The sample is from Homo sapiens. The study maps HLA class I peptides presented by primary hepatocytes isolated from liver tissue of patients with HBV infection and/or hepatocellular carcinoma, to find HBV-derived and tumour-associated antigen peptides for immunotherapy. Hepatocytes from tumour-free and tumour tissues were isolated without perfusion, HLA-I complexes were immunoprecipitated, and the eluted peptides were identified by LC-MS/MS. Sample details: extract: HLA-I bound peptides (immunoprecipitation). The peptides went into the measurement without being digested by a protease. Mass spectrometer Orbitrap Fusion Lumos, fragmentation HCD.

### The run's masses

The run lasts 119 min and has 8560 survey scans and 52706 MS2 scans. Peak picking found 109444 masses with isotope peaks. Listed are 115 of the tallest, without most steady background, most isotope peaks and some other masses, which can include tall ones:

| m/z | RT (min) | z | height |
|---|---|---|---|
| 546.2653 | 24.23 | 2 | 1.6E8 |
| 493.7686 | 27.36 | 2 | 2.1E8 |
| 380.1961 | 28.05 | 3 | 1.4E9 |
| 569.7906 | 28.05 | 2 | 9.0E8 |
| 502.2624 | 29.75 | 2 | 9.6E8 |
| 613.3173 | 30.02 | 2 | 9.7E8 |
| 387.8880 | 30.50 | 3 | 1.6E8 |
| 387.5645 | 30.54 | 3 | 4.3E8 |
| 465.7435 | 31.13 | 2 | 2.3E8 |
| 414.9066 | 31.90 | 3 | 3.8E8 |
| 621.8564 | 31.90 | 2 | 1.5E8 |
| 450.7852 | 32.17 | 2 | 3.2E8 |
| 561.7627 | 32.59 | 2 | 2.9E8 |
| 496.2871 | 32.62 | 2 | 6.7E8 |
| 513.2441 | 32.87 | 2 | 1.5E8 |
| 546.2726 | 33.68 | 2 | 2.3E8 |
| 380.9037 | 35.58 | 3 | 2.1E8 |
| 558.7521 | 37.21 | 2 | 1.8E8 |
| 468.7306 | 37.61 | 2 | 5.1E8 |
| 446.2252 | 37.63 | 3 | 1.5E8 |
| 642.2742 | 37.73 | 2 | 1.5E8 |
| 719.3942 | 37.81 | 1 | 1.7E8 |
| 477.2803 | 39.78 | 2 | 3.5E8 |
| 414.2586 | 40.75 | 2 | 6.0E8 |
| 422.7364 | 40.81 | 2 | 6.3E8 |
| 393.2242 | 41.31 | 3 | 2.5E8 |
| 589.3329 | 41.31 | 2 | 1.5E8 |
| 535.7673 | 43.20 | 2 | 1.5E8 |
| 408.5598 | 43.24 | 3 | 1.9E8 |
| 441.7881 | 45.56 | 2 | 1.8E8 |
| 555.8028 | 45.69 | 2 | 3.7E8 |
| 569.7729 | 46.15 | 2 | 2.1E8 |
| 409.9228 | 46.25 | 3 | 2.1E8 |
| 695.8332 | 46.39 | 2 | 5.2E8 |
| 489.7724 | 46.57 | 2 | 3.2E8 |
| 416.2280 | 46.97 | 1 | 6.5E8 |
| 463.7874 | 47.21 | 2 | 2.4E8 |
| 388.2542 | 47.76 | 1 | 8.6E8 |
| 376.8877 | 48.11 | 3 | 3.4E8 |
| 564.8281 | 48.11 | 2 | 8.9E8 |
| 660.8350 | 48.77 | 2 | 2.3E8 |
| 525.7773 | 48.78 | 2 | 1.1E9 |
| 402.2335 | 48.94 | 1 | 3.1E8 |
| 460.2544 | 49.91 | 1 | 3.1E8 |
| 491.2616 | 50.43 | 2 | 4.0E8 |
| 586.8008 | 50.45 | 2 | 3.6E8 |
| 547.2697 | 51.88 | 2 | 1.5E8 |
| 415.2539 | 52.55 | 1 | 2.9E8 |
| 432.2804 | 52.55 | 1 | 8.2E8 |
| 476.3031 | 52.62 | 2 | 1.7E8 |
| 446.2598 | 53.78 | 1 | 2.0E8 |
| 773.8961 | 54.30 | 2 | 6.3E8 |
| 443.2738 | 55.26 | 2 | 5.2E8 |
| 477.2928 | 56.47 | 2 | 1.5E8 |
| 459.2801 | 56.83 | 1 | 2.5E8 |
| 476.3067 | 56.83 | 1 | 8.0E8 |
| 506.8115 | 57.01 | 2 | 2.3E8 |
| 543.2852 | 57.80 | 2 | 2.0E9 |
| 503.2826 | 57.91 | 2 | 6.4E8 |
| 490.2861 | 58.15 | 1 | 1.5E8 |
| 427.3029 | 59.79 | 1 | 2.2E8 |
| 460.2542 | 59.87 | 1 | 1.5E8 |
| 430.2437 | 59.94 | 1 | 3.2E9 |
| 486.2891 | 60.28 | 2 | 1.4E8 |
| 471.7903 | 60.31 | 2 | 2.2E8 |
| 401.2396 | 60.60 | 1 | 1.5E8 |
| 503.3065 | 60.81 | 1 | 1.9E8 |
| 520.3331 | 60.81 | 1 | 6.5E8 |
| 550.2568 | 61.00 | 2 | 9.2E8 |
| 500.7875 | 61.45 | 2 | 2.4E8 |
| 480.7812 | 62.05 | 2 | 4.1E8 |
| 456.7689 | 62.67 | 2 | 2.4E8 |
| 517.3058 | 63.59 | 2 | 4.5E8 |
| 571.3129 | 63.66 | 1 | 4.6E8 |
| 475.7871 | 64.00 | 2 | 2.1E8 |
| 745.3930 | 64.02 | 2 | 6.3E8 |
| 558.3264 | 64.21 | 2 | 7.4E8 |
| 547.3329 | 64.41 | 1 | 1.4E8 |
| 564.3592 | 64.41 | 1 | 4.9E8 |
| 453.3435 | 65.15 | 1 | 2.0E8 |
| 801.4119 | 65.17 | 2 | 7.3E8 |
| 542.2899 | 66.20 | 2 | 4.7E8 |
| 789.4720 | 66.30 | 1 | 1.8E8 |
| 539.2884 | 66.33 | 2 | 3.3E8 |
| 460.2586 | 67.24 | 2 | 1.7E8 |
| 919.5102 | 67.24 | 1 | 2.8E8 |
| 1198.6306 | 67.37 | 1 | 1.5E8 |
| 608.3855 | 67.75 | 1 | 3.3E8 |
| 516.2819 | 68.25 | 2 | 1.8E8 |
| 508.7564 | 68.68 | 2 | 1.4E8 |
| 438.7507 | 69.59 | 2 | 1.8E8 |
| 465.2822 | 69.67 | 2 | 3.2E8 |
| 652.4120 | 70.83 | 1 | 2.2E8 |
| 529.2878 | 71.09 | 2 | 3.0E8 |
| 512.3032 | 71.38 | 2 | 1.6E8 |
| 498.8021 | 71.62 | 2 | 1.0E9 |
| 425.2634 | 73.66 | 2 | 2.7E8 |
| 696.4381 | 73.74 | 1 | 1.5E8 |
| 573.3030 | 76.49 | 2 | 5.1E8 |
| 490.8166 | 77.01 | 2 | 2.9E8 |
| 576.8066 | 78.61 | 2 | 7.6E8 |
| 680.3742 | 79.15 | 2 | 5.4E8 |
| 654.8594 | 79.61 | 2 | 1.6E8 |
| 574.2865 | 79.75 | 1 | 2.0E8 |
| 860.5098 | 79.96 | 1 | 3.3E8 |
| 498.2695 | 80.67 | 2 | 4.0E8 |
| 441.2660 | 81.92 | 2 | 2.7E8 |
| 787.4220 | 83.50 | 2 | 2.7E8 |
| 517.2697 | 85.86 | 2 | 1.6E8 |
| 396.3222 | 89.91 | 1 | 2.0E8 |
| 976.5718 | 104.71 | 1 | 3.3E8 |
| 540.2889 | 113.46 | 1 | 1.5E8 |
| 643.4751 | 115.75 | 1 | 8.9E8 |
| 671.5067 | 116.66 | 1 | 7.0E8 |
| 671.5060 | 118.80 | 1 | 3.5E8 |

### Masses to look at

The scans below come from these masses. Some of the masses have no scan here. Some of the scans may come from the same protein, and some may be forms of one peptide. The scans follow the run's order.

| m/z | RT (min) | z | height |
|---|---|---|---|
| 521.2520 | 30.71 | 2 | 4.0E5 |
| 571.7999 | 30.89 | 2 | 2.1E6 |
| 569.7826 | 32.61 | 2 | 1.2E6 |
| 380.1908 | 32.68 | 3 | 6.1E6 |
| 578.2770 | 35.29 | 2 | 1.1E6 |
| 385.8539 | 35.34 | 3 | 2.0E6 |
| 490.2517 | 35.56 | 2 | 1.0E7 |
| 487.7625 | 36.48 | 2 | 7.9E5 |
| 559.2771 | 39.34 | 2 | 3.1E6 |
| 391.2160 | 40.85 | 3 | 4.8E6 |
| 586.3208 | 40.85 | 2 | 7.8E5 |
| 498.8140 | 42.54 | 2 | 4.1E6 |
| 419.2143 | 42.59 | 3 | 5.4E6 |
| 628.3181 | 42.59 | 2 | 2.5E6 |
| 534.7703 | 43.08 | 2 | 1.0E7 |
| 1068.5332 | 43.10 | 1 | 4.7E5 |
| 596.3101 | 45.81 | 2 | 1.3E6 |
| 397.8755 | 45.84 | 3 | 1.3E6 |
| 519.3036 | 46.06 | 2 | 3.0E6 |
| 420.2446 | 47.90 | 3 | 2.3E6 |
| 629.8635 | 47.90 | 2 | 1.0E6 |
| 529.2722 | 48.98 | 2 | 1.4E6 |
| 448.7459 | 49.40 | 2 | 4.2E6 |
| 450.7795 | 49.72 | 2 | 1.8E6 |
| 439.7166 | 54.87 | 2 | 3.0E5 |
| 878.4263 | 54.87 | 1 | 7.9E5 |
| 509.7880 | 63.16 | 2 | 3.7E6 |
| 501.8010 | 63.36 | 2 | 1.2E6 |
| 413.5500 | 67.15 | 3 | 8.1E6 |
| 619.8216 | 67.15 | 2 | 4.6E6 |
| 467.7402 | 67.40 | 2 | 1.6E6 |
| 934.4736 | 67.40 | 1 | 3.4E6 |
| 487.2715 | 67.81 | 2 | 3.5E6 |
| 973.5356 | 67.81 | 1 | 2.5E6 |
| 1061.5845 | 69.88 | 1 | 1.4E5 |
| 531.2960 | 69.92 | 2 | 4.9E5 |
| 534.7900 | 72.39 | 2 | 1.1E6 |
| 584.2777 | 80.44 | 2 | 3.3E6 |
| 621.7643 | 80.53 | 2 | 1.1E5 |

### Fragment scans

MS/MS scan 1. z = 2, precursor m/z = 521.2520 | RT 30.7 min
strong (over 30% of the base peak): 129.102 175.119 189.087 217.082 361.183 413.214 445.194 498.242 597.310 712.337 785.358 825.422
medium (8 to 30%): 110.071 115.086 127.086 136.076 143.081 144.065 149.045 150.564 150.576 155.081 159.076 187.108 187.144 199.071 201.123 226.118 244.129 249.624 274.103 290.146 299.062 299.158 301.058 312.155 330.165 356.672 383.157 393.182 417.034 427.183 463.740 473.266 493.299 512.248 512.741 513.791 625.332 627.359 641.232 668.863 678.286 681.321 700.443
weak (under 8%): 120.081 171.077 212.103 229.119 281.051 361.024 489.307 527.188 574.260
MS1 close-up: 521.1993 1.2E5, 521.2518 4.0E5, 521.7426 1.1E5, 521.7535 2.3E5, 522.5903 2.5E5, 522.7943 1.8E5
Labelled peaks: 175.119 -> y1+; 290.146 -> y2+; 361.183 -> y3+; 498.242 -> y4+; 249.624 -> y4++; 597.310 -> y5+; 299.158 -> y5++; 712.337 -> y6+; 356.672 -> y6++; 825.422 -> y7+; 413.214 -> y7++; 463.740 -> y8++; 217.082 -> b2+; 330.165 -> b3+; 445.194 -> b4+; 681.321 -> b6+; 199.071 -> b2-H2O+; 312.155 -> b3-H2O+; 427.183 -> b4-H2O+; 189.087 -> a2+; 512.248 -> p-H2O++; 512.741 -> p-NH3++; 201.123 -> internal LD-CO; 229.119 -> internal LD; 110.071 -> H immonium
Proposed sequence: DTLDVHADR
Est. probability: 0.99

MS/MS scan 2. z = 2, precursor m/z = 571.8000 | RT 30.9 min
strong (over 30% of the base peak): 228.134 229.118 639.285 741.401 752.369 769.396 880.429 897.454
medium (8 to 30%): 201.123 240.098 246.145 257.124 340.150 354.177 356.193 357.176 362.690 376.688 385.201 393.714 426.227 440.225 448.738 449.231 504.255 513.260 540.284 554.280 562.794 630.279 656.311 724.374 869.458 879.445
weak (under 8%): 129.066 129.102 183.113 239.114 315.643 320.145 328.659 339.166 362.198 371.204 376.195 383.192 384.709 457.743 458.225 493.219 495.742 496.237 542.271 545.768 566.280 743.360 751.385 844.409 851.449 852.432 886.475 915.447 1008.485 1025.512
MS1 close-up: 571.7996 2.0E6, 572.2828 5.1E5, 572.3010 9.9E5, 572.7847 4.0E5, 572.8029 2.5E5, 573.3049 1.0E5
Labelled peaks: 246.145 -> y2+; 886.475 -> y7+; 257.124 -> b2+; 542.271 -> b4+; 656.311 -> b5+; 328.659 -> b5++; 769.396 -> b6+; 385.201 -> b6++; 897.454 -> b7+; 449.231 -> b7++; 1025.512 -> b8+; 513.260 -> b8++; 228.134 -> y2-H2O+; 229.118 -> y2-NH3+; 356.193 -> y3-H2O+; 357.176 -> y3-NH3+; 239.114 -> b2-H2O+; 240.098 -> b2-NH3+; 639.285 -> b5-NH3+; 320.145 -> b5-NH3++; 751.385 -> b6-H2O+; 752.369 -> b6-NH3+; 376.195 -> b6-H2O++; 376.688 -> b6-NH3++; 879.445 -> b7-H2O+; 880.429 -> b7-NH3+; 440.225 -> b7-H2O++; 1008.485 -> b8-NH3+; 504.255 -> b8-H2O++; 741.401 -> a6+; 869.458 -> a7+; 562.794 -> p-H2O++
Proposed sequence: QQRENIQQV
Est. probability: 0.99

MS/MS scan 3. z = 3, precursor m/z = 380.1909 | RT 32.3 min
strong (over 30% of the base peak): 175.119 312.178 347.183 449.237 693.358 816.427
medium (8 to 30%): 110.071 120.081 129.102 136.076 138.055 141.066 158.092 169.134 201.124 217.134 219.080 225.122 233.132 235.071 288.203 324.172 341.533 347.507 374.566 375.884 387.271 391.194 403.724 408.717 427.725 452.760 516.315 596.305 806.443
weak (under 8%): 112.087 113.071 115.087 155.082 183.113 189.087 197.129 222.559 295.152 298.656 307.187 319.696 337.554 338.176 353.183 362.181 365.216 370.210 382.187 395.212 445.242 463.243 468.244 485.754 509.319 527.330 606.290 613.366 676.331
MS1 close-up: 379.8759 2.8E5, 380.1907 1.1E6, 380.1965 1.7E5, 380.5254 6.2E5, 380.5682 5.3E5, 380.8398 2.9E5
Labelled peaks: 175.119 -> y1+; 312.178 -> y2+; 449.237 -> y3+; 225.122 -> y3++; 596.305 -> y4+; 298.656 -> y4++; 693.358 -> y5+; 347.183 -> y5++; 806.443 -> y6+; 403.724 -> y6++; 295.152 -> y2-NH3+; 676.331 -> y5-NH3+; 395.212 -> y6-NH3++; 158.092 -> a2+; 219.080 -> internal AM[Oxidation]; 382.187 -> internal PFH; 110.071 -> H immonium; 112.087 -> R-NH3 immonium; 120.081 -> F immonium
Proposed sequence: NAM[Oxidation]LPFHHR
Est. probability: 0.99

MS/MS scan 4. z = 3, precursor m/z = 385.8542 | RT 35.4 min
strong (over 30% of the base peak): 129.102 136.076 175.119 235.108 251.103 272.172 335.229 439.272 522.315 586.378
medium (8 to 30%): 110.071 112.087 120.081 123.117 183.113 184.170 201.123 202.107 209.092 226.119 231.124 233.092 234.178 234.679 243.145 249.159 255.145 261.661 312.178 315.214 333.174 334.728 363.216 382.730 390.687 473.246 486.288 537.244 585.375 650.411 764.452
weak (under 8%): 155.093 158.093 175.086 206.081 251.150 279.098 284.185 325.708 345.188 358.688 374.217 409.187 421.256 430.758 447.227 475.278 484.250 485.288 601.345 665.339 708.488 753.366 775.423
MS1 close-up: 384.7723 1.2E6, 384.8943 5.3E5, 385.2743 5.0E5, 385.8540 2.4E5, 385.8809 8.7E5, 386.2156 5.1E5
Labelled peaks: 175.119 -> y1+; 409.187 -> y3+; 537.244 -> y4+; 665.339 -> y5+; 333.174 -> y5++; 390.687 -> y6++; 447.227 -> y7++; 158.093 -> y1-NH3+; 345.188 -> y3-CH4SO+; 473.246 -> y4-CH4SO+; 601.345 -> y5-CH4SO+; 358.688 -> y6-CH4SO++; 235.108 -> a2+; 112.087 -> R-NH3 immonium; 120.081 -> F immonium
Proposed sequence: DFLDKQM[Oxidation]SR
Est. probability: 0.90

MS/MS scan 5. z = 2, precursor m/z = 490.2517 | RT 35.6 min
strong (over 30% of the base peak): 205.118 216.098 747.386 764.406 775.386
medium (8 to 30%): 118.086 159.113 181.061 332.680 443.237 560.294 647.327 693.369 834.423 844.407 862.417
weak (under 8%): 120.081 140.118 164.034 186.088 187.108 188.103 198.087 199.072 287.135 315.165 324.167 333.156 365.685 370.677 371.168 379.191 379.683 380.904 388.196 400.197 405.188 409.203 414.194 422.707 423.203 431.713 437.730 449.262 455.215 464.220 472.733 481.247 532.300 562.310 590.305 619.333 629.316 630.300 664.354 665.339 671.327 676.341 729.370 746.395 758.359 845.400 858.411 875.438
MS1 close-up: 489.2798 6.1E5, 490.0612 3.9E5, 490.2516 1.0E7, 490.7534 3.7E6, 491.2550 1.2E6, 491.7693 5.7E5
Labelled peaks: 118.086 -> y1+; 205.118 -> y2+; 693.369 -> y6+; 764.406 -> y7+; 216.098 -> b2+; 287.135 -> b3+; 443.237 -> b4+; 590.305 -> b5+; 647.327 -> b6+; 324.167 -> b6++; 775.386 -> b7+; 388.196 -> b7++; 862.417 -> b8+; 431.713 -> b8++; 187.108 -> y2-H2O+; 315.165 -> y3-H2O+; 676.341 -> y6-NH3+; 746.395 -> y7-H2O+; 747.386 -> y7-NH3+; 875.438 -> y8-NH3+; 437.730 -> y8-H2O++; 198.087 -> b2-H2O+; 199.072 -> b2-NH3+; 629.316 -> b6-H2O+; 630.300 -> b6-NH3+; 758.359 -> b7-NH3+; 379.191 -> b7-H2O++; 379.683 -> b7-NH3++; 844.407 -> b8-H2O+; 422.707 -> b8-H2O++; 423.203 -> b8-NH3++; 188.103 -> a2+; 562.310 -> a5+; 619.333 -> a6+; 834.423 -> a8+; 481.247 -> p-H2O++; 186.088 -> internal GQ; 333.156 -> internal FGQ; 120.081 -> F immonium
Proposed sequence: SQARFGQSV
Est. probability: 0.99

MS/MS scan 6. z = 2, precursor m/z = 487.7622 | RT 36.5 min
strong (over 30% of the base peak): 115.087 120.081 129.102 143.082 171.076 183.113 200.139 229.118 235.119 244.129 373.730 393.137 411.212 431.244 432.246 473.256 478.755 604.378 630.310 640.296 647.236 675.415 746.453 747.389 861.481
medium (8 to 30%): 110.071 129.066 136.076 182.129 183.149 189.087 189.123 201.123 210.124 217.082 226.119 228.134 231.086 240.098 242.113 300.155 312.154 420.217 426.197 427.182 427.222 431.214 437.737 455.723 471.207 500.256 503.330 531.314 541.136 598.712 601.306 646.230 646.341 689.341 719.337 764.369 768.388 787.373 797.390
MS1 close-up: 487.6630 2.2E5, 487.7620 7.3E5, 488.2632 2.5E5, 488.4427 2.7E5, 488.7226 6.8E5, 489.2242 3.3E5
Labelled peaks: 189.123 -> y2+; 432.246 -> y4+; 531.314 -> y5+; 646.341 -> y6+; 747.389 -> y7+; 228.134 -> b2+; 210.124 -> b2-H2O+; 312.154 -> b3-NH3+; 426.197 -> b4-H2O+; 427.182 -> b4-NH3+; 640.296 -> b6-H2O+; 768.388 -> b7-H2O+; 420.217 -> b8-H2O++; 200.139 -> a2+; 478.755 -> p-H2O++
Proposed sequence: QVTDVDKAV
Est. probability: 0.99

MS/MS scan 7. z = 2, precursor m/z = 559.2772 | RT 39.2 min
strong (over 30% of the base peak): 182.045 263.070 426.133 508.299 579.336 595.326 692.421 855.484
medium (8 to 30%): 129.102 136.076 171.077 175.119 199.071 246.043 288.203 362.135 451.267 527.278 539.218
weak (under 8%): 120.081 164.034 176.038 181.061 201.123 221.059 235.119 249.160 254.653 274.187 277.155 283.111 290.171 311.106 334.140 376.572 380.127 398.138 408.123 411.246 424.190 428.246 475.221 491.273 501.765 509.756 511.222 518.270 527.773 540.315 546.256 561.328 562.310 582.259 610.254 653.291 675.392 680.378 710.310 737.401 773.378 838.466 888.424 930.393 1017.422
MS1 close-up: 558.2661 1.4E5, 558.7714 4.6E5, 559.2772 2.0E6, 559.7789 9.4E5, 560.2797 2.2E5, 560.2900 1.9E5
Labelled peaks: 175.119 -> y1+; 274.187 -> y2+; 411.246 -> y3+; 508.299 -> y4+; 254.653 -> y4++; 579.336 -> y5+; 290.171 -> y5++; 692.421 -> y6+; 855.484 -> y7+; 428.246 -> y7++; 501.765 -> y8++; 263.070 -> b2+; 426.133 -> b3+; 539.218 -> b4+; 610.254 -> b5+; 491.273 -> y4-NH3+; 562.310 -> y5-NH3+; 675.392 -> y6-NH3+; 199.071 -> b2-CH4SO+; 362.135 -> b3-CH4SO+; 408.123 -> b3-H2O+; 475.221 -> b4-CH4SO+; 546.256 -> b5-CH4SO+; 398.138 -> a3+; 511.222 -> a4+; 582.259 -> a5+; 527.278 -> p-CH4SO++; 235.119 -> internal PH; 249.160 -> internal YL-CO; 277.155 -> internal YL; 283.111 -> internal M[Oxidation]Y-CO; 311.106 -> internal M[Oxidation]Y; 424.190 -> internal M[Oxidation]YL; 136.076 -> Y immonium
Proposed sequence: DM[Oxidation]YLAPHVR
Est. probability: 0.99

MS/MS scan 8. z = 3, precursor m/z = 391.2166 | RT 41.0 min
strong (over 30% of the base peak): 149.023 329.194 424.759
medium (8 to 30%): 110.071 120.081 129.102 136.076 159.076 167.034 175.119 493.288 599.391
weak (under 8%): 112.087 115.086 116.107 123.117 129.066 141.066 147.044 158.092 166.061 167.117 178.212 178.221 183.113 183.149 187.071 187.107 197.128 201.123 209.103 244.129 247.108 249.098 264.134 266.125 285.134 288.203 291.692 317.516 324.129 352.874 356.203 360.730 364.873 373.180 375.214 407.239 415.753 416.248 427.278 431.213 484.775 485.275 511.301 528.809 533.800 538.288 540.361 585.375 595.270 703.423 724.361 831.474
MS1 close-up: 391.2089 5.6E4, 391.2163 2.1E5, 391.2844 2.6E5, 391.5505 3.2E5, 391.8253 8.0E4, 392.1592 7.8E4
Labelled peaks: 175.119 -> y1+; 288.203 -> y2+; 360.730 -> y5++; 424.759 -> y6++; 493.288 -> y7++; 329.194 -> y7+++; 528.809 -> y8++; 352.874 -> y8+++; 187.071 -> b2+; 324.129 -> b3+; 158.092 -> y1-NH3+; 427.278 -> y3-NH3+; 540.361 -> y4-NH3+; 703.423 -> y5-NH3+; 416.248 -> y6-NH3++; 484.775 -> y7-NH3++; 159.076 -> a2+; 110.071 -> H immonium; 112.087 -> R-NH3 immonium; 136.076 -> Y immonium
Proposed sequence: DAHQYLRLR
Est. probability: 0.99

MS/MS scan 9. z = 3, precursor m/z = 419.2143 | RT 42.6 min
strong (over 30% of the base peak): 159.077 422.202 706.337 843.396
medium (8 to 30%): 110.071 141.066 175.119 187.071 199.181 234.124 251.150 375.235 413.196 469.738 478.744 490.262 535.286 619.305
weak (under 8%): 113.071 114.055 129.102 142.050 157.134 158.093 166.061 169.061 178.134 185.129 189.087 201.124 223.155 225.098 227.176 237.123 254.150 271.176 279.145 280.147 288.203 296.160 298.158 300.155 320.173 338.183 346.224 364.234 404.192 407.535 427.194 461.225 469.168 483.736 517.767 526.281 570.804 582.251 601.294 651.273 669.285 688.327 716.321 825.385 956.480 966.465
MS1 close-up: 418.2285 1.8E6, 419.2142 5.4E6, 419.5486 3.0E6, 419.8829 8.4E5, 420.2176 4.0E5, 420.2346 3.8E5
Labelled peaks: 175.119 -> y1+; 288.203 -> y2+; 375.235 -> y3+; 490.262 -> y4+; 619.305 -> y5+; 706.337 -> y6+; 843.396 -> y7+; 422.202 -> y7++; 956.480 -> y8+; 478.744 -> y8++; 535.286 -> y9++; 570.804 -> y10++; 187.071 -> b2+; 300.155 -> b3+; 158.093 -> y1-NH3+; 271.176 -> y2-NH3+; 237.123 -> y4-NH3++; 601.294 -> y5-H2O+; 688.327 -> y6-H2O+; 825.385 -> y7-H2O+; 413.196 -> y7-H2O++; 469.738 -> y8-H2O++; 526.281 -> y9-H2O++; 169.061 -> b2-H2O+; 159.077 -> a2+; 157.134 -> internal AI-CO; 185.129 -> internal AI; 199.181 -> internal IL-CO; 201.124 -> internal SL; 223.155 -> internal LH-CO; 225.098 -> internal HS; 227.176 -> internal IL; 251.150 -> internal LH; 320.173 -> internal LHS-H2O; 338.183 -> internal LHS; 364.234 -> internal ILH; 469.168 -> internal HSED; 110.071 -> H immonium
Proposed sequence: DAILHSEDSLR
Est. probability: 0.99

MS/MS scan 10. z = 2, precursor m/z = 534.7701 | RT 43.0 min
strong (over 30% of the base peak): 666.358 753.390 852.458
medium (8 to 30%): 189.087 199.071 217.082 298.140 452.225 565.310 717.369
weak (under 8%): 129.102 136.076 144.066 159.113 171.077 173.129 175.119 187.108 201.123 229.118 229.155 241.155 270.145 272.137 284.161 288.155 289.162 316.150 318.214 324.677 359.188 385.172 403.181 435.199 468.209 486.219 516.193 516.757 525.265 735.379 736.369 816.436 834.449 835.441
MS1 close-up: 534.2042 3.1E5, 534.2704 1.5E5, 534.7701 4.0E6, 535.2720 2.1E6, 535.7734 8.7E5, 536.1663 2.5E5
Labelled peaks: 175.119 -> y1+; 289.162 -> y2+; 452.225 -> y3+; 565.310 -> y4+; 666.358 -> y5+; 753.390 -> y6+; 852.458 -> y7+; 217.082 -> b2+; 316.150 -> b3+; 403.181 -> b4+; 272.137 -> y2-NH3+; 435.199 -> y3-NH3+; 324.677 -> y5-H2O++; 735.379 -> y6-H2O+; 736.369 -> y6-NH3+; 834.449 -> y7-H2O+; 199.071 -> b2-H2O+; 298.140 -> b3-H2O+; 385.172 -> b4-H2O+; 486.219 -> b5-H2O+; 189.087 -> a2+; 288.155 -> a3+; 159.113 -> internal VS-CO; 173.129 -> internal TV-CO; 187.108 -> internal VS; 201.123 -> internal TV; 136.076 -> Y immonium
Proposed sequence: DTVSTLYNR
Est. probability: 0.99

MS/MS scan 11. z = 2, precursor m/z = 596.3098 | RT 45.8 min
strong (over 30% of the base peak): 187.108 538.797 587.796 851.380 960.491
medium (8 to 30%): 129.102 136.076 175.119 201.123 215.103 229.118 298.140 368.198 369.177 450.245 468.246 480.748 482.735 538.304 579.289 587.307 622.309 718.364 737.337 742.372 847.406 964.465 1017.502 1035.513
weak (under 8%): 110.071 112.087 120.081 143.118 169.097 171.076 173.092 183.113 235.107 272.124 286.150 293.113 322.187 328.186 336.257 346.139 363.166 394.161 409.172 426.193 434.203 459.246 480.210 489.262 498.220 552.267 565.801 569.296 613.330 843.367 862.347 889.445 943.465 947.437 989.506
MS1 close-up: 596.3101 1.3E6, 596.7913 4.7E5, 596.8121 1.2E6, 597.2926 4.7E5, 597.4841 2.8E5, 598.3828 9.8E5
Labelled peaks: 175.119 -> y1+; 450.245 -> y3+; 579.289 -> y4+; 368.198 -> y5++; 489.262 -> y7++; 538.797 -> y8++; 215.103 -> b2+; 328.186 -> b3+; 613.330 -> b5+; 742.372 -> b6+; 889.445 -> b7+; 1017.502 -> b8+; 286.150 -> y2-NH3+; 718.364 -> y5-NH3+; 847.406 -> y6-NH3+; 960.491 -> y7-NH3+; 480.748 -> y7-NH3++; 187.108 -> a2+; 989.506 -> a8+; 587.307 -> p-H2O++; 587.796 -> p-NH3++; 112.087 -> R-NH3 immonium; 120.081 -> F immonium
Proposed sequence: DVLEREFQR
Est. probability: 0.99

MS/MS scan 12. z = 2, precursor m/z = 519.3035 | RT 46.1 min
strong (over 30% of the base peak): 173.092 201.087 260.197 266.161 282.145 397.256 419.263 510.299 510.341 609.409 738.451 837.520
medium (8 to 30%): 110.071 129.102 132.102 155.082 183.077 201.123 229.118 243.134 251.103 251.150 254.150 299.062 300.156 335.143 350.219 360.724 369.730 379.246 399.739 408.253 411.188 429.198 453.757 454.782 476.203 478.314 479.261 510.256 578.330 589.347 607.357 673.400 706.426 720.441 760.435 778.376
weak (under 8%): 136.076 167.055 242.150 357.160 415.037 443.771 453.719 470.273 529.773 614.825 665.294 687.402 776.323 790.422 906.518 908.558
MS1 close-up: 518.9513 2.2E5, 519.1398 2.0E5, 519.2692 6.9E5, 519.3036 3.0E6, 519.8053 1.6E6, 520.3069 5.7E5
Labelled peaks: 132.102 -> y1+; 260.197 -> y2+; 397.256 -> y3+; 510.341 -> y4+; 609.409 -> y5+; 738.451 -> y6+; 369.730 -> y6++; 837.520 -> y7+; 419.263 -> y7++; 908.558 -> y8+; 454.782 -> y8++; 201.087 -> b2+; 300.156 -> b3+; 429.198 -> b4+; 453.757 -> b8++; 379.246 -> y3-H2O+; 720.441 -> y6-H2O+; 360.724 -> y6-H2O++; 183.077 -> b2-H2O+; 282.145 -> b3-H2O+; 411.188 -> b4-H2O+; 510.256 -> b5-H2O+; 173.092 -> a2+; 510.299 -> p-H2O++; 201.123 -> internal VE-CO; 229.118 -> internal VE; 251.150 -> internal IH; 266.161 -> internal HK; 350.219 -> internal VIH; 478.314 -> internal VIHK; 479.261 -> internal EVIH; 110.071 -> H immonium
Proposed sequence: EAVEVIHKL
Est. probability: 0.99

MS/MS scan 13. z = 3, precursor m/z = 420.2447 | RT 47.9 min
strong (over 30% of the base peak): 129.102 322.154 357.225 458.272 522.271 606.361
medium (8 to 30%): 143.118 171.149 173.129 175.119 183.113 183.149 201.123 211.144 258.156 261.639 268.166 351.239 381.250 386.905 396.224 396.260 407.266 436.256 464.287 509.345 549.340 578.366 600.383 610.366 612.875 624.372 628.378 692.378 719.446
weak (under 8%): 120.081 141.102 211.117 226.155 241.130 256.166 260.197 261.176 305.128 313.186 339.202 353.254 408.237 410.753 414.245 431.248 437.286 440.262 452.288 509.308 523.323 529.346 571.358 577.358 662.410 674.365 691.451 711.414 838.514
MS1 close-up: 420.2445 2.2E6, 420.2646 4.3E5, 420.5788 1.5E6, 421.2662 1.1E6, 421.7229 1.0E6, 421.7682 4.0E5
Labelled peaks: 175.119 -> y1+; 322.154 -> y2+; 211.117 -> y3++; 522.271 -> y4+; 261.639 -> y4++; 692.378 -> y6+; 624.372 -> b6+; 258.156 -> y2-CH4SO+; 305.128 -> y2-NH3+; 357.225 -> y3-CH4SO+; 458.272 -> y4-CH4SO+; 571.358 -> y5-CH4SO+; 628.378 -> y6-CH4SO+; 674.365 -> y6-H2O+; 838.514 -> y8-CH4SO+; 339.202 -> b3-H2O+; 436.256 -> b4-H2O+; 549.340 -> b5-H2O+; 606.361 -> b6-H2O+; 719.446 -> b7-H2O+; 410.753 -> b8-H2O++; 201.123 -> a2+; 414.245 -> p-H2O+++; 268.166 -> internal PLG; 381.250 -> internal PLGL; 396.260 -> internal KPLG
Proposed sequence: EVKPLGLTVM[Oxidation]R
Est. probability: 0.99

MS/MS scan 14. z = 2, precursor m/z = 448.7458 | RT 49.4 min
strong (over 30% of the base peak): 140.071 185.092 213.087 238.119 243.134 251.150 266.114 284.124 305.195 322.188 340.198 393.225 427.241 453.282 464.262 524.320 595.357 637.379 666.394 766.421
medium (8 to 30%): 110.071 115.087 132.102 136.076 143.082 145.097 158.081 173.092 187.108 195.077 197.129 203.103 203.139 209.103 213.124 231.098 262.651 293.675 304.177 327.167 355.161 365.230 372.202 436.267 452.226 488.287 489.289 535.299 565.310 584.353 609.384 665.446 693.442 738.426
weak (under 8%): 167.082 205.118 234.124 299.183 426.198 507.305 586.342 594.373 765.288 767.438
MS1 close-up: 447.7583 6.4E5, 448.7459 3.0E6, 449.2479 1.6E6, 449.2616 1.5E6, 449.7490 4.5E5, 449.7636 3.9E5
Labelled peaks: 132.102 -> y1+; 203.139 -> y2+; 340.198 -> y3+; 453.282 -> y4+; 524.320 -> y5+; 595.357 -> y6+; 666.394 -> y7+; 767.438 -> y8+; 231.098 -> b2+; 322.188 -> y3-H2O+; 213.087 -> b2-H2O+; 284.124 -> b3-H2O+; 355.161 -> b4-H2O+; 426.198 -> b5-H2O+; 203.103 -> a2+; 393.225 -> internal AALH; 110.071 -> H immonium
Proposed sequence: ETAAALHAL
Est. probability: 0.99

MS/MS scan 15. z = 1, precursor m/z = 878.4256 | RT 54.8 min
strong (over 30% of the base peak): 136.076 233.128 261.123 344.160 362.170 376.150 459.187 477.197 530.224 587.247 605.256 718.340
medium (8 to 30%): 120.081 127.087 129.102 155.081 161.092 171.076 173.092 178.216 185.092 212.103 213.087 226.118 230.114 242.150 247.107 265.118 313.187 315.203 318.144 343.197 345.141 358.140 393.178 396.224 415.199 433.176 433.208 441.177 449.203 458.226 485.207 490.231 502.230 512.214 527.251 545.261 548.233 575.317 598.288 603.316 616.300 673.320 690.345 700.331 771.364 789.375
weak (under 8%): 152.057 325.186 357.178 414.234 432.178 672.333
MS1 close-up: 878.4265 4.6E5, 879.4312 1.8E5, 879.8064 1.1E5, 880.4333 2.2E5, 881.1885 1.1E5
Labelled peaks: 161.092 -> y2+; 213.087 -> b2+; 376.150 -> b3+; 477.197 -> b4+; 548.233 -> b5+; 605.256 -> b6+; 718.340 -> b7+; 789.375 -> b8+; 313.187 -> y4-H2O+; 459.187 -> b4-H2O+; 530.224 -> b5-H2O+; 587.247 -> b6-H2O+; 700.331 -> b7-H2O+; 771.364 -> b8-H2O+; 185.092 -> a2+; 449.203 -> a4+; 690.345 -> a7+; 155.081 -> internal TA-H2O; 173.092 -> internal TA; 212.103 -> internal TAG-H2O; 230.114 -> internal TAG; 233.128 -> internal PY-CO; 242.150 -> internal AGL; 247.107 -> internal YT-H2O; 261.123 -> internal PY; 265.118 -> internal YT; 343.197 -> internal TAGL; 344.160 -> internal PYT-H2O; 362.170 -> internal PYT; 393.178 -> internal YTAG; 433.208 -> internal PYTA; 490.231 -> internal PYTAG; 603.316 -> internal PYTAGL; 136.076 -> Y immonium
Proposed sequence: DPYTAGLAA
Est. probability: 0.98

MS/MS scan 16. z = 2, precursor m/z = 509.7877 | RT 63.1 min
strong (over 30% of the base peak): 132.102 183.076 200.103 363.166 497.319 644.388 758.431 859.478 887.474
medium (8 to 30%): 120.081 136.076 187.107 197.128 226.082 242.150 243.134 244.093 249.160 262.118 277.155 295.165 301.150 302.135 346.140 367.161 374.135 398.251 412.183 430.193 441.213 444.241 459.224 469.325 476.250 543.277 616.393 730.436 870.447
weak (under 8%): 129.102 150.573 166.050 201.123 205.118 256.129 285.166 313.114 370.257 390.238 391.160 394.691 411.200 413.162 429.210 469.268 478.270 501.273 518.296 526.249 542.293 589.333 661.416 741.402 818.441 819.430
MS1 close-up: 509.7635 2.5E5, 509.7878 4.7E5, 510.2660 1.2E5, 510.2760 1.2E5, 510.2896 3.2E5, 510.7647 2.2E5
Labelled peaks: 132.102 -> y1+; 285.166 -> b2+; 398.251 -> b3+; 497.319 -> b4+; 249.160 -> b4++; 644.388 -> b5+; 758.431 -> b6+; 887.474 -> b7+; 444.241 -> b7++; 243.134 -> y2-H2O+; 741.402 -> b6-NH3+; 870.447 -> b7-NH3+; 370.257 -> a3+; 469.325 -> a4+; 616.393 -> a5+; 730.436 -> a6+; 859.478 -> a7+; 501.273 -> p-NH3++; 226.082 -> internal NE-H2O; 242.150 -> internal QL; 244.093 -> internal NE; 262.118 -> internal FN; 391.160 -> internal FNE; 120.081 -> F immonium
Proposed sequence: RQLVFNEI
Est. probability: 0.99

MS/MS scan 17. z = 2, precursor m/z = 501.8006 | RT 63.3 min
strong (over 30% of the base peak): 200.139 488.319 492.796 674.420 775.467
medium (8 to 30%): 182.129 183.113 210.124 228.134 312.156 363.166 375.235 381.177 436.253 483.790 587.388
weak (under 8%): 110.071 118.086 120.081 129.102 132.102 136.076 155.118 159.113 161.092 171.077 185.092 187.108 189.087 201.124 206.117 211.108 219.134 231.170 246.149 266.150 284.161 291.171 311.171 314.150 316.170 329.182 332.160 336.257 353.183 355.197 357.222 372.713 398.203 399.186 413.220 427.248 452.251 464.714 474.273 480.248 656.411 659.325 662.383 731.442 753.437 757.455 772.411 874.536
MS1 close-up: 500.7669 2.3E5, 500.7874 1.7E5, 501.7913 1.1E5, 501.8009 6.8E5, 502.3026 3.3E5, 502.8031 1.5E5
Labelled peaks: 132.102 -> y1+; 375.235 -> y3+; 488.319 -> y4+; 587.388 -> y5+; 674.420 -> y6+; 775.467 -> y7+; 874.536 -> y8+; 228.134 -> b2+; 329.182 -> b3+; 436.253 -> b8++; 357.222 -> y3-H2O+; 656.411 -> y6-H2O+; 757.455 -> y7-H2O+; 210.124 -> b2-H2O+; 211.108 -> b2-NH3+; 311.171 -> b3-H2O+; 312.156 -> b3-NH3+; 398.203 -> b4-H2O+; 399.186 -> b4-NH3+; 427.248 -> b8-H2O++; 200.139 -> a2+; 492.796 -> p-H2O++; 159.113 -> internal SV-CO; 161.092 -> internal TS-CO; 171.077 -> internal TS-H2O; 183.113 -> internal VT-H2O; 187.108 -> internal SV; 189.087 -> internal TS; 201.124 -> internal VT
Proposed sequence: QVTSVLSRL
Est. probability: 0.98

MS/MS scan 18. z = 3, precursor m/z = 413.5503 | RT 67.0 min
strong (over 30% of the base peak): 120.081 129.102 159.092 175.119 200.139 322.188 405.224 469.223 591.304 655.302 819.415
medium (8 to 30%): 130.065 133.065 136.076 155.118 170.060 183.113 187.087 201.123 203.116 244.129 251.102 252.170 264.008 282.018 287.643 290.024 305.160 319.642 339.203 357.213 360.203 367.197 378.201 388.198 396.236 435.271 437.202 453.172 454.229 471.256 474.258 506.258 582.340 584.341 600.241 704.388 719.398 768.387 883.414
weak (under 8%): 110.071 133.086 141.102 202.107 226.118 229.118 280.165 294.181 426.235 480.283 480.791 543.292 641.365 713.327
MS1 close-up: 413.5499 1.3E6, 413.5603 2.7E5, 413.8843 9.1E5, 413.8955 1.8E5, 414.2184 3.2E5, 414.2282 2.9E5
Labelled peaks: 175.119 -> y1+; 322.188 -> y2+; 469.223 -> y3+; 655.302 -> y4+; 768.387 -> y5+; 883.414 -> y6+; 506.258 -> y7++; 471.256 -> b4+; 584.341 -> b5+; 305.160 -> y2-NH3+; 405.224 -> y3-CH4SO+; 591.304 -> y4-CH4SO+; 319.642 -> y4-NH3++; 704.388 -> y5-CH4SO+; 819.415 -> y6-CH4SO+; 474.258 -> y7-CH4SO++; 339.203 -> b3-NH3+; 454.229 -> b4-NH3+; 200.139 -> a2+; 201.123 -> internal DI-CO; 229.118 -> internal DI; 244.129 -> internal KD; 357.213 -> internal LKD; 543.292 -> internal KDIW; 120.081 -> F immonium; 159.092 -> W immonium
Proposed sequence: NLKDIWM[Oxidation]FR
Est. probability: 0.99

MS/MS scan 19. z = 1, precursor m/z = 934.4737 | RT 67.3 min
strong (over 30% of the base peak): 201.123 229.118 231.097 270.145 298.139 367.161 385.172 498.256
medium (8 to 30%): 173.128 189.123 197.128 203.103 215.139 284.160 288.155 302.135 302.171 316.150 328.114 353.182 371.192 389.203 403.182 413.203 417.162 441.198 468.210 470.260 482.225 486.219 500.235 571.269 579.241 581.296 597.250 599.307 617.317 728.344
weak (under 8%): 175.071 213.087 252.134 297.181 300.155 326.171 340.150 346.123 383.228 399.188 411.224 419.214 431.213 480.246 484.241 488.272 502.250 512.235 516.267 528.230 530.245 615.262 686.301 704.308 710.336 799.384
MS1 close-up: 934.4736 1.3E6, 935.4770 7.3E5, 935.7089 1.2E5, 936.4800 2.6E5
Labelled peaks: 189.123 -> y2+; 419.214 -> y4+; 229.118 -> b2+; 316.150 -> b3+; 403.182 -> b4+; 516.267 -> b5+; 617.317 -> b6+; 300.155 -> y3-H2O+; 385.172 -> b4-H2O+; 498.256 -> b5-H2O+; 599.307 -> b6-H2O+; 728.344 -> b7-H2O+; 799.384 -> b8-H2O+; 201.123 -> a2+; 288.155 -> a3+; 488.272 -> a5+; 175.071 -> internal SS; 197.128 -> internal IT-H2O; 203.103 -> internal TE-CO; 213.087 -> internal TE-H2O; 215.139 -> internal IT; 231.097 -> internal TE; 284.160 -> internal SIT-H2O; 302.135 -> internal TEA; 302.171 -> internal SIT; 389.203 -> internal SSIT; 431.213 -> internal SITE
Proposed sequence: DISSITEAV
Est. probability: 0.99

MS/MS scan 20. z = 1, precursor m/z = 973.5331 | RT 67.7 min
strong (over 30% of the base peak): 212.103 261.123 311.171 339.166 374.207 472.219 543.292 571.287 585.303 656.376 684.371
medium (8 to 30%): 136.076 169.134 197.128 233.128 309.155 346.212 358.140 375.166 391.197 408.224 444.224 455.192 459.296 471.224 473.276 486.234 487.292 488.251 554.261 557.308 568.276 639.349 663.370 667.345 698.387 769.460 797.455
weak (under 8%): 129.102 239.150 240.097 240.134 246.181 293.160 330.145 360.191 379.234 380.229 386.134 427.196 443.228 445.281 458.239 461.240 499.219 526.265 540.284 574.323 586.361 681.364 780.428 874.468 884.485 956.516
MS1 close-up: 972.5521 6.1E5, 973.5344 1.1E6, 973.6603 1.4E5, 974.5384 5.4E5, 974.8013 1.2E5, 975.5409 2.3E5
Labelled peaks: 663.370 -> y6+; 874.468 -> y8+; 197.128 -> b2+; 311.171 -> b3+; 408.224 -> b4+; 571.287 -> b5+; 684.371 -> b6+; 797.455 -> b7+; 884.485 -> b8+; 391.197 -> b4-NH3+; 554.261 -> b5-NH3+; 667.345 -> b6-NH3+; 780.428 -> b7-NH3+; 169.134 -> a2+; 380.229 -> a4+; 543.292 -> a5+; 656.376 -> a6+; 769.460 -> a7+; 956.516 -> p-NH3+; 309.155 -> internal PNP; 374.207 -> internal PYI; 375.166 -> internal NPY; 472.219 -> internal PNPY; 487.292 -> internal PYII; 488.251 -> internal NPYI; 574.323 -> internal PYIIS; 585.303 -> internal PNPYI; 698.387 -> internal PNPYII; 136.076 -> Y immonium
Proposed sequence: VPNPYIISA
Est. probability: 0.99

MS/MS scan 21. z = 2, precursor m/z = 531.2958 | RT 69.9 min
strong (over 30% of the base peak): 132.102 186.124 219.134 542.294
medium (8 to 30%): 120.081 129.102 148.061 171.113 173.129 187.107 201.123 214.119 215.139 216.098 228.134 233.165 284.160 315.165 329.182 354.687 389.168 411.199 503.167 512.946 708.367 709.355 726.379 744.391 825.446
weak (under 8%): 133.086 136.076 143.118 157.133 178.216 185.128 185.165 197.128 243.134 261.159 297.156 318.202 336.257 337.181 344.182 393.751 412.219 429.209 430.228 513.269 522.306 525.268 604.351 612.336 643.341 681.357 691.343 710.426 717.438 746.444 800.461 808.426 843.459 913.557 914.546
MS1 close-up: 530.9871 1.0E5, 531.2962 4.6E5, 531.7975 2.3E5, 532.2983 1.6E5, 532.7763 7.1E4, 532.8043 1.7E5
Labelled peaks: 132.102 -> y1+; 219.134 -> y2+; 318.202 -> y3+; 214.119 -> b2+; 315.165 -> b3+; 429.209 -> b4+; 542.294 -> b5+; 643.341 -> b6+; 744.391 -> b7+; 843.459 -> b8+; 201.123 -> y2-H2O+; 297.156 -> b3-H2O+; 411.199 -> b4-H2O+; 525.268 -> b5-NH3+; 726.379 -> b7-H2O+; 825.446 -> b8-H2O+; 186.124 -> a2+; 187.107 -> internal VS; 197.128 -> internal IT-H2O; 215.139 -> internal IT; 216.098 -> internal TN; 228.134 -> internal NI; 329.182 -> internal TNI; 430.228 -> internal TNIT
Proposed sequence: NVTNITTVSL
Est. probability: 0.99

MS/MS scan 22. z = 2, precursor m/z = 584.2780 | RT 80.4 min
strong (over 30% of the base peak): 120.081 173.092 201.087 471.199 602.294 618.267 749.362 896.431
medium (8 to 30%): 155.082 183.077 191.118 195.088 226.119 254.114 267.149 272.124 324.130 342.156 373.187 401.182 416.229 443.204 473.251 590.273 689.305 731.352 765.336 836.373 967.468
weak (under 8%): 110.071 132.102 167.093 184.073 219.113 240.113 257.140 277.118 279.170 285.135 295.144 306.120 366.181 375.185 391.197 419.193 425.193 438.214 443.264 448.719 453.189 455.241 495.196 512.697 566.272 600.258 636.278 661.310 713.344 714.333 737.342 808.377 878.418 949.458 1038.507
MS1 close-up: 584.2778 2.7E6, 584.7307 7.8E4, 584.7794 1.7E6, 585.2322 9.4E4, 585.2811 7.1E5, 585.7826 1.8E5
Labelled peaks: 132.102 -> y1+; 279.170 -> y2+; 416.229 -> y3+; 473.251 -> y4+; 602.294 -> y5+; 749.362 -> y6+; 375.185 -> y6++; 896.431 -> y7+; 448.719 -> y7++; 967.468 -> y8+; 1038.507 -> y9+; 201.087 -> b2+; 272.124 -> b3+; 419.193 -> b4+; 455.241 -> y4-H2O+; 731.352 -> y6-H2O+; 366.181 -> y6-H2O++; 878.418 -> y7-H2O+; 949.458 -> y8-H2O+; 183.077 -> b2-H2O+; 254.114 -> b3-H2O+; 401.182 -> b4-H2O+; 173.092 -> a2+; 391.197 -> a4+; 167.093 -> internal GH-CO; 191.118 -> internal AF-CO; 195.088 -> internal GH; 219.113 -> internal AF; 257.140 -> internal HF-CO; 267.149 -> internal FF-CO; 277.118 -> internal FE; 285.135 -> internal HF; 295.144 -> internal FF; 306.120 -> internal EGH-H2O; 324.130 -> internal EGH; 342.156 -> internal GHF; 471.199 -> internal FEGH; 110.071 -> H immonium; 120.081 -> F immonium
Proposed sequence: EAAFFEGHFL
Est. probability: 0.99

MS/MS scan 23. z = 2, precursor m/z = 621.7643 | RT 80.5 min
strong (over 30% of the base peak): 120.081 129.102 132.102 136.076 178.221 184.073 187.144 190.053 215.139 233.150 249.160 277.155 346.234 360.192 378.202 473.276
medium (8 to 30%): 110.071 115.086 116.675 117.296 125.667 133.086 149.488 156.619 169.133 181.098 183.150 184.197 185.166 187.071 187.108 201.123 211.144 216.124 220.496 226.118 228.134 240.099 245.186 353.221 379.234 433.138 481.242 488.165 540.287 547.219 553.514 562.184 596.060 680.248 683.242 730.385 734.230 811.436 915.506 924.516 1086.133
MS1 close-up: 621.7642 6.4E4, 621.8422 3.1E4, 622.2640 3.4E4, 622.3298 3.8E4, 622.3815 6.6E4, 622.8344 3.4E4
Labelled peaks: 132.102 -> y1+; 233.150 -> y2+; 346.234 -> y3+; 190.053 -> b1+; 433.138 -> b3+; 562.184 -> b4+; 734.230 -> b6+; 215.139 -> y2-H2O+; 360.192 -> internal YIT-H2O; 378.202 -> internal YIT; 488.165 -> internal QDED; 136.076 -> Y immonium
Proposed sequence: [Acetyl]-M[Oxidation]QDEDGYITL
Est. probability: 0.99

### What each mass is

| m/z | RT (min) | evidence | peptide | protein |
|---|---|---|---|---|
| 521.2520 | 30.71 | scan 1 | DTLDVHADR | AMPD2 |
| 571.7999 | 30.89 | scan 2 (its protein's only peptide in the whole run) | QQRENIQQV | OXR1 (rests on one peptide) |
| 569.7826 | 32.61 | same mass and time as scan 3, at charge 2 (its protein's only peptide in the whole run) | NAM[Oxidation]LPFHHR | AMDHD2 (rests on one peptide) |
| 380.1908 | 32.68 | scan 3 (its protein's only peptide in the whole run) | NAM[Oxidation]LPFHHR | AMDHD2 (rests on one peptide) |
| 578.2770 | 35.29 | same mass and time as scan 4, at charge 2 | DFLDKQM[Oxidation]SR | NFE2L1 |
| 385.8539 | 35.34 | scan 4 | DFLDKQM[Oxidation]SR | NFE2L1 |
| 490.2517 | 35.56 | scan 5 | SQARFGQSV | BORCS7 |
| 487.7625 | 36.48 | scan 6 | QVTDVDKAV | ALDH1L1 |
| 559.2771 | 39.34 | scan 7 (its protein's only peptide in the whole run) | DM[Oxidation]YLAPHVR | GPS1 (rests on one peptide) |
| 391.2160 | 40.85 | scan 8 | DAHQYLRLR | TSPYL1 |
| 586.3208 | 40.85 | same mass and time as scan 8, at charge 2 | DAHQYLRLR | TSPYL1 |
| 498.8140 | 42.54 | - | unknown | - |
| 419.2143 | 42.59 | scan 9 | DAILHSEDSLR | BORCS7 |
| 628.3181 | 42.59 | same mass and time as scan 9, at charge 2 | DAILHSEDSLR | BORCS7 |
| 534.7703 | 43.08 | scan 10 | DTVSTLYNR | ALDH1L1 |
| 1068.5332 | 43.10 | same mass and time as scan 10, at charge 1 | DTVSTLYNR | ALDH1L1 |
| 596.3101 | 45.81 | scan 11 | DVLEREFQR | AMPD2 |
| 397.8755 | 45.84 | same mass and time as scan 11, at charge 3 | DVLEREFQR | AMPD2 |
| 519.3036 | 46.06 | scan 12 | EAVEVIHKL | NCF1B (or a close relative) |
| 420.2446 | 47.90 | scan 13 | EVKPLGLTVM[Oxidation]R | PHYH |
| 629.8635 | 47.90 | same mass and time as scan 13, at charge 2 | EVKPLGLTVM[Oxidation]R | PHYH |
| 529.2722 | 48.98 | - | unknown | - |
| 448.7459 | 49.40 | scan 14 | ETAAALHAL | NRROS |
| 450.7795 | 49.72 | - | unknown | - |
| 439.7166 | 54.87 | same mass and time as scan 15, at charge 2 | DPYTAGLAA | PUM1 |
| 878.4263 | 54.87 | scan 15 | DPYTAGLAA | PUM1 |
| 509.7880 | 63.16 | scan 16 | RQLVFNEI | PUM1 |
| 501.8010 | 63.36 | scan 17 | QVTSVLSRL | FHIP2A (or a close relative) |
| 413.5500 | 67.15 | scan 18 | NLKDIWM[Oxidation]FR | PHYH |
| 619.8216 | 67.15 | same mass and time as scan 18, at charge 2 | NLKDIWM[Oxidation]FR | PHYH |
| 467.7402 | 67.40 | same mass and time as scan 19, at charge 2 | DISSITEAV | NFE2L1 |
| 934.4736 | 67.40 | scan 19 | DISSITEAV | NFE2L1 |
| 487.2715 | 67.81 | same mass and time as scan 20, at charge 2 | VPNPYIISA | PUM1 (or a close relative) |
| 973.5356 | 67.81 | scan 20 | VPNPYIISA | PUM1 (or a close relative) |
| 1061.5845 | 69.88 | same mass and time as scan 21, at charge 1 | NVTNITTVSL | NRROS |
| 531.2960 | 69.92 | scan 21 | NVTNITTVSL | NRROS |
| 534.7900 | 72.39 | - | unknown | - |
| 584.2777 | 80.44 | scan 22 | EAAFFEGHFL | FHIP2A |
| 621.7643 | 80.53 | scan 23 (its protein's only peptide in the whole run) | [Acetyl]-M[Oxidation]QDEDGYITL | CLEC1B (rests on one peptide) |

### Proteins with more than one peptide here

- Scans 1 and 11: 2 peptides of AMP deaminase 2 (AMPD2, Q01433). These scans cover residues 159-167 and 419-427 of its 825 residues.
- Scans 4 and 19: 2 peptides of Endoplasmic reticulum membrane sensor NFE2L1 (NFE2L1, Q14494). These scans cover residues 275-283 and 605-613 of its 772 residues.
- Scans 5 and 9: 2 peptides of BLOC-1-related complex subunit 7 (BORCS7, Q96B45). These scans cover residues 9-17 and 61-71 of its 106 residues.
- Scans 6 and 10: 2 peptides of Cytosolic 10-formyltetrahydrofolate dehydrogenase (ALDH1L1, O75891). These scans cover residues 158-166 and 457-465 of its 902 residues.
- Scans 13 and 18: 2 peptides of Phytanoyl-CoA dioxygenase, peroxisomal (PHYH, O14832). These scans cover residues 92-102 and 319-327 of its 338 residues.
- Scans 14 and 21: 2 peptides of Transforming growth factor beta activator LRRC33 (NRROS, Q86YC3). These scans cover residues 123-131 and 309-318 of its 692 residues.
- Scans 15, 16 and 20: 3 peptides of Pumilio homolog 1 (PUM1, Q14671). These scans cover residues 425-433, 439-447 and 878-885 of its 1186 residues. 1 of the peptides could also come from a close relative.
- Scans 17 and 22: 2 peptides of FHF complex subunit HOOK interacting protein 2A (FHIP2A, Q5W0V3). These scans cover residues 627-636 and 656-664 of its 765 residues. 1 of the peptides could also come from a close relative.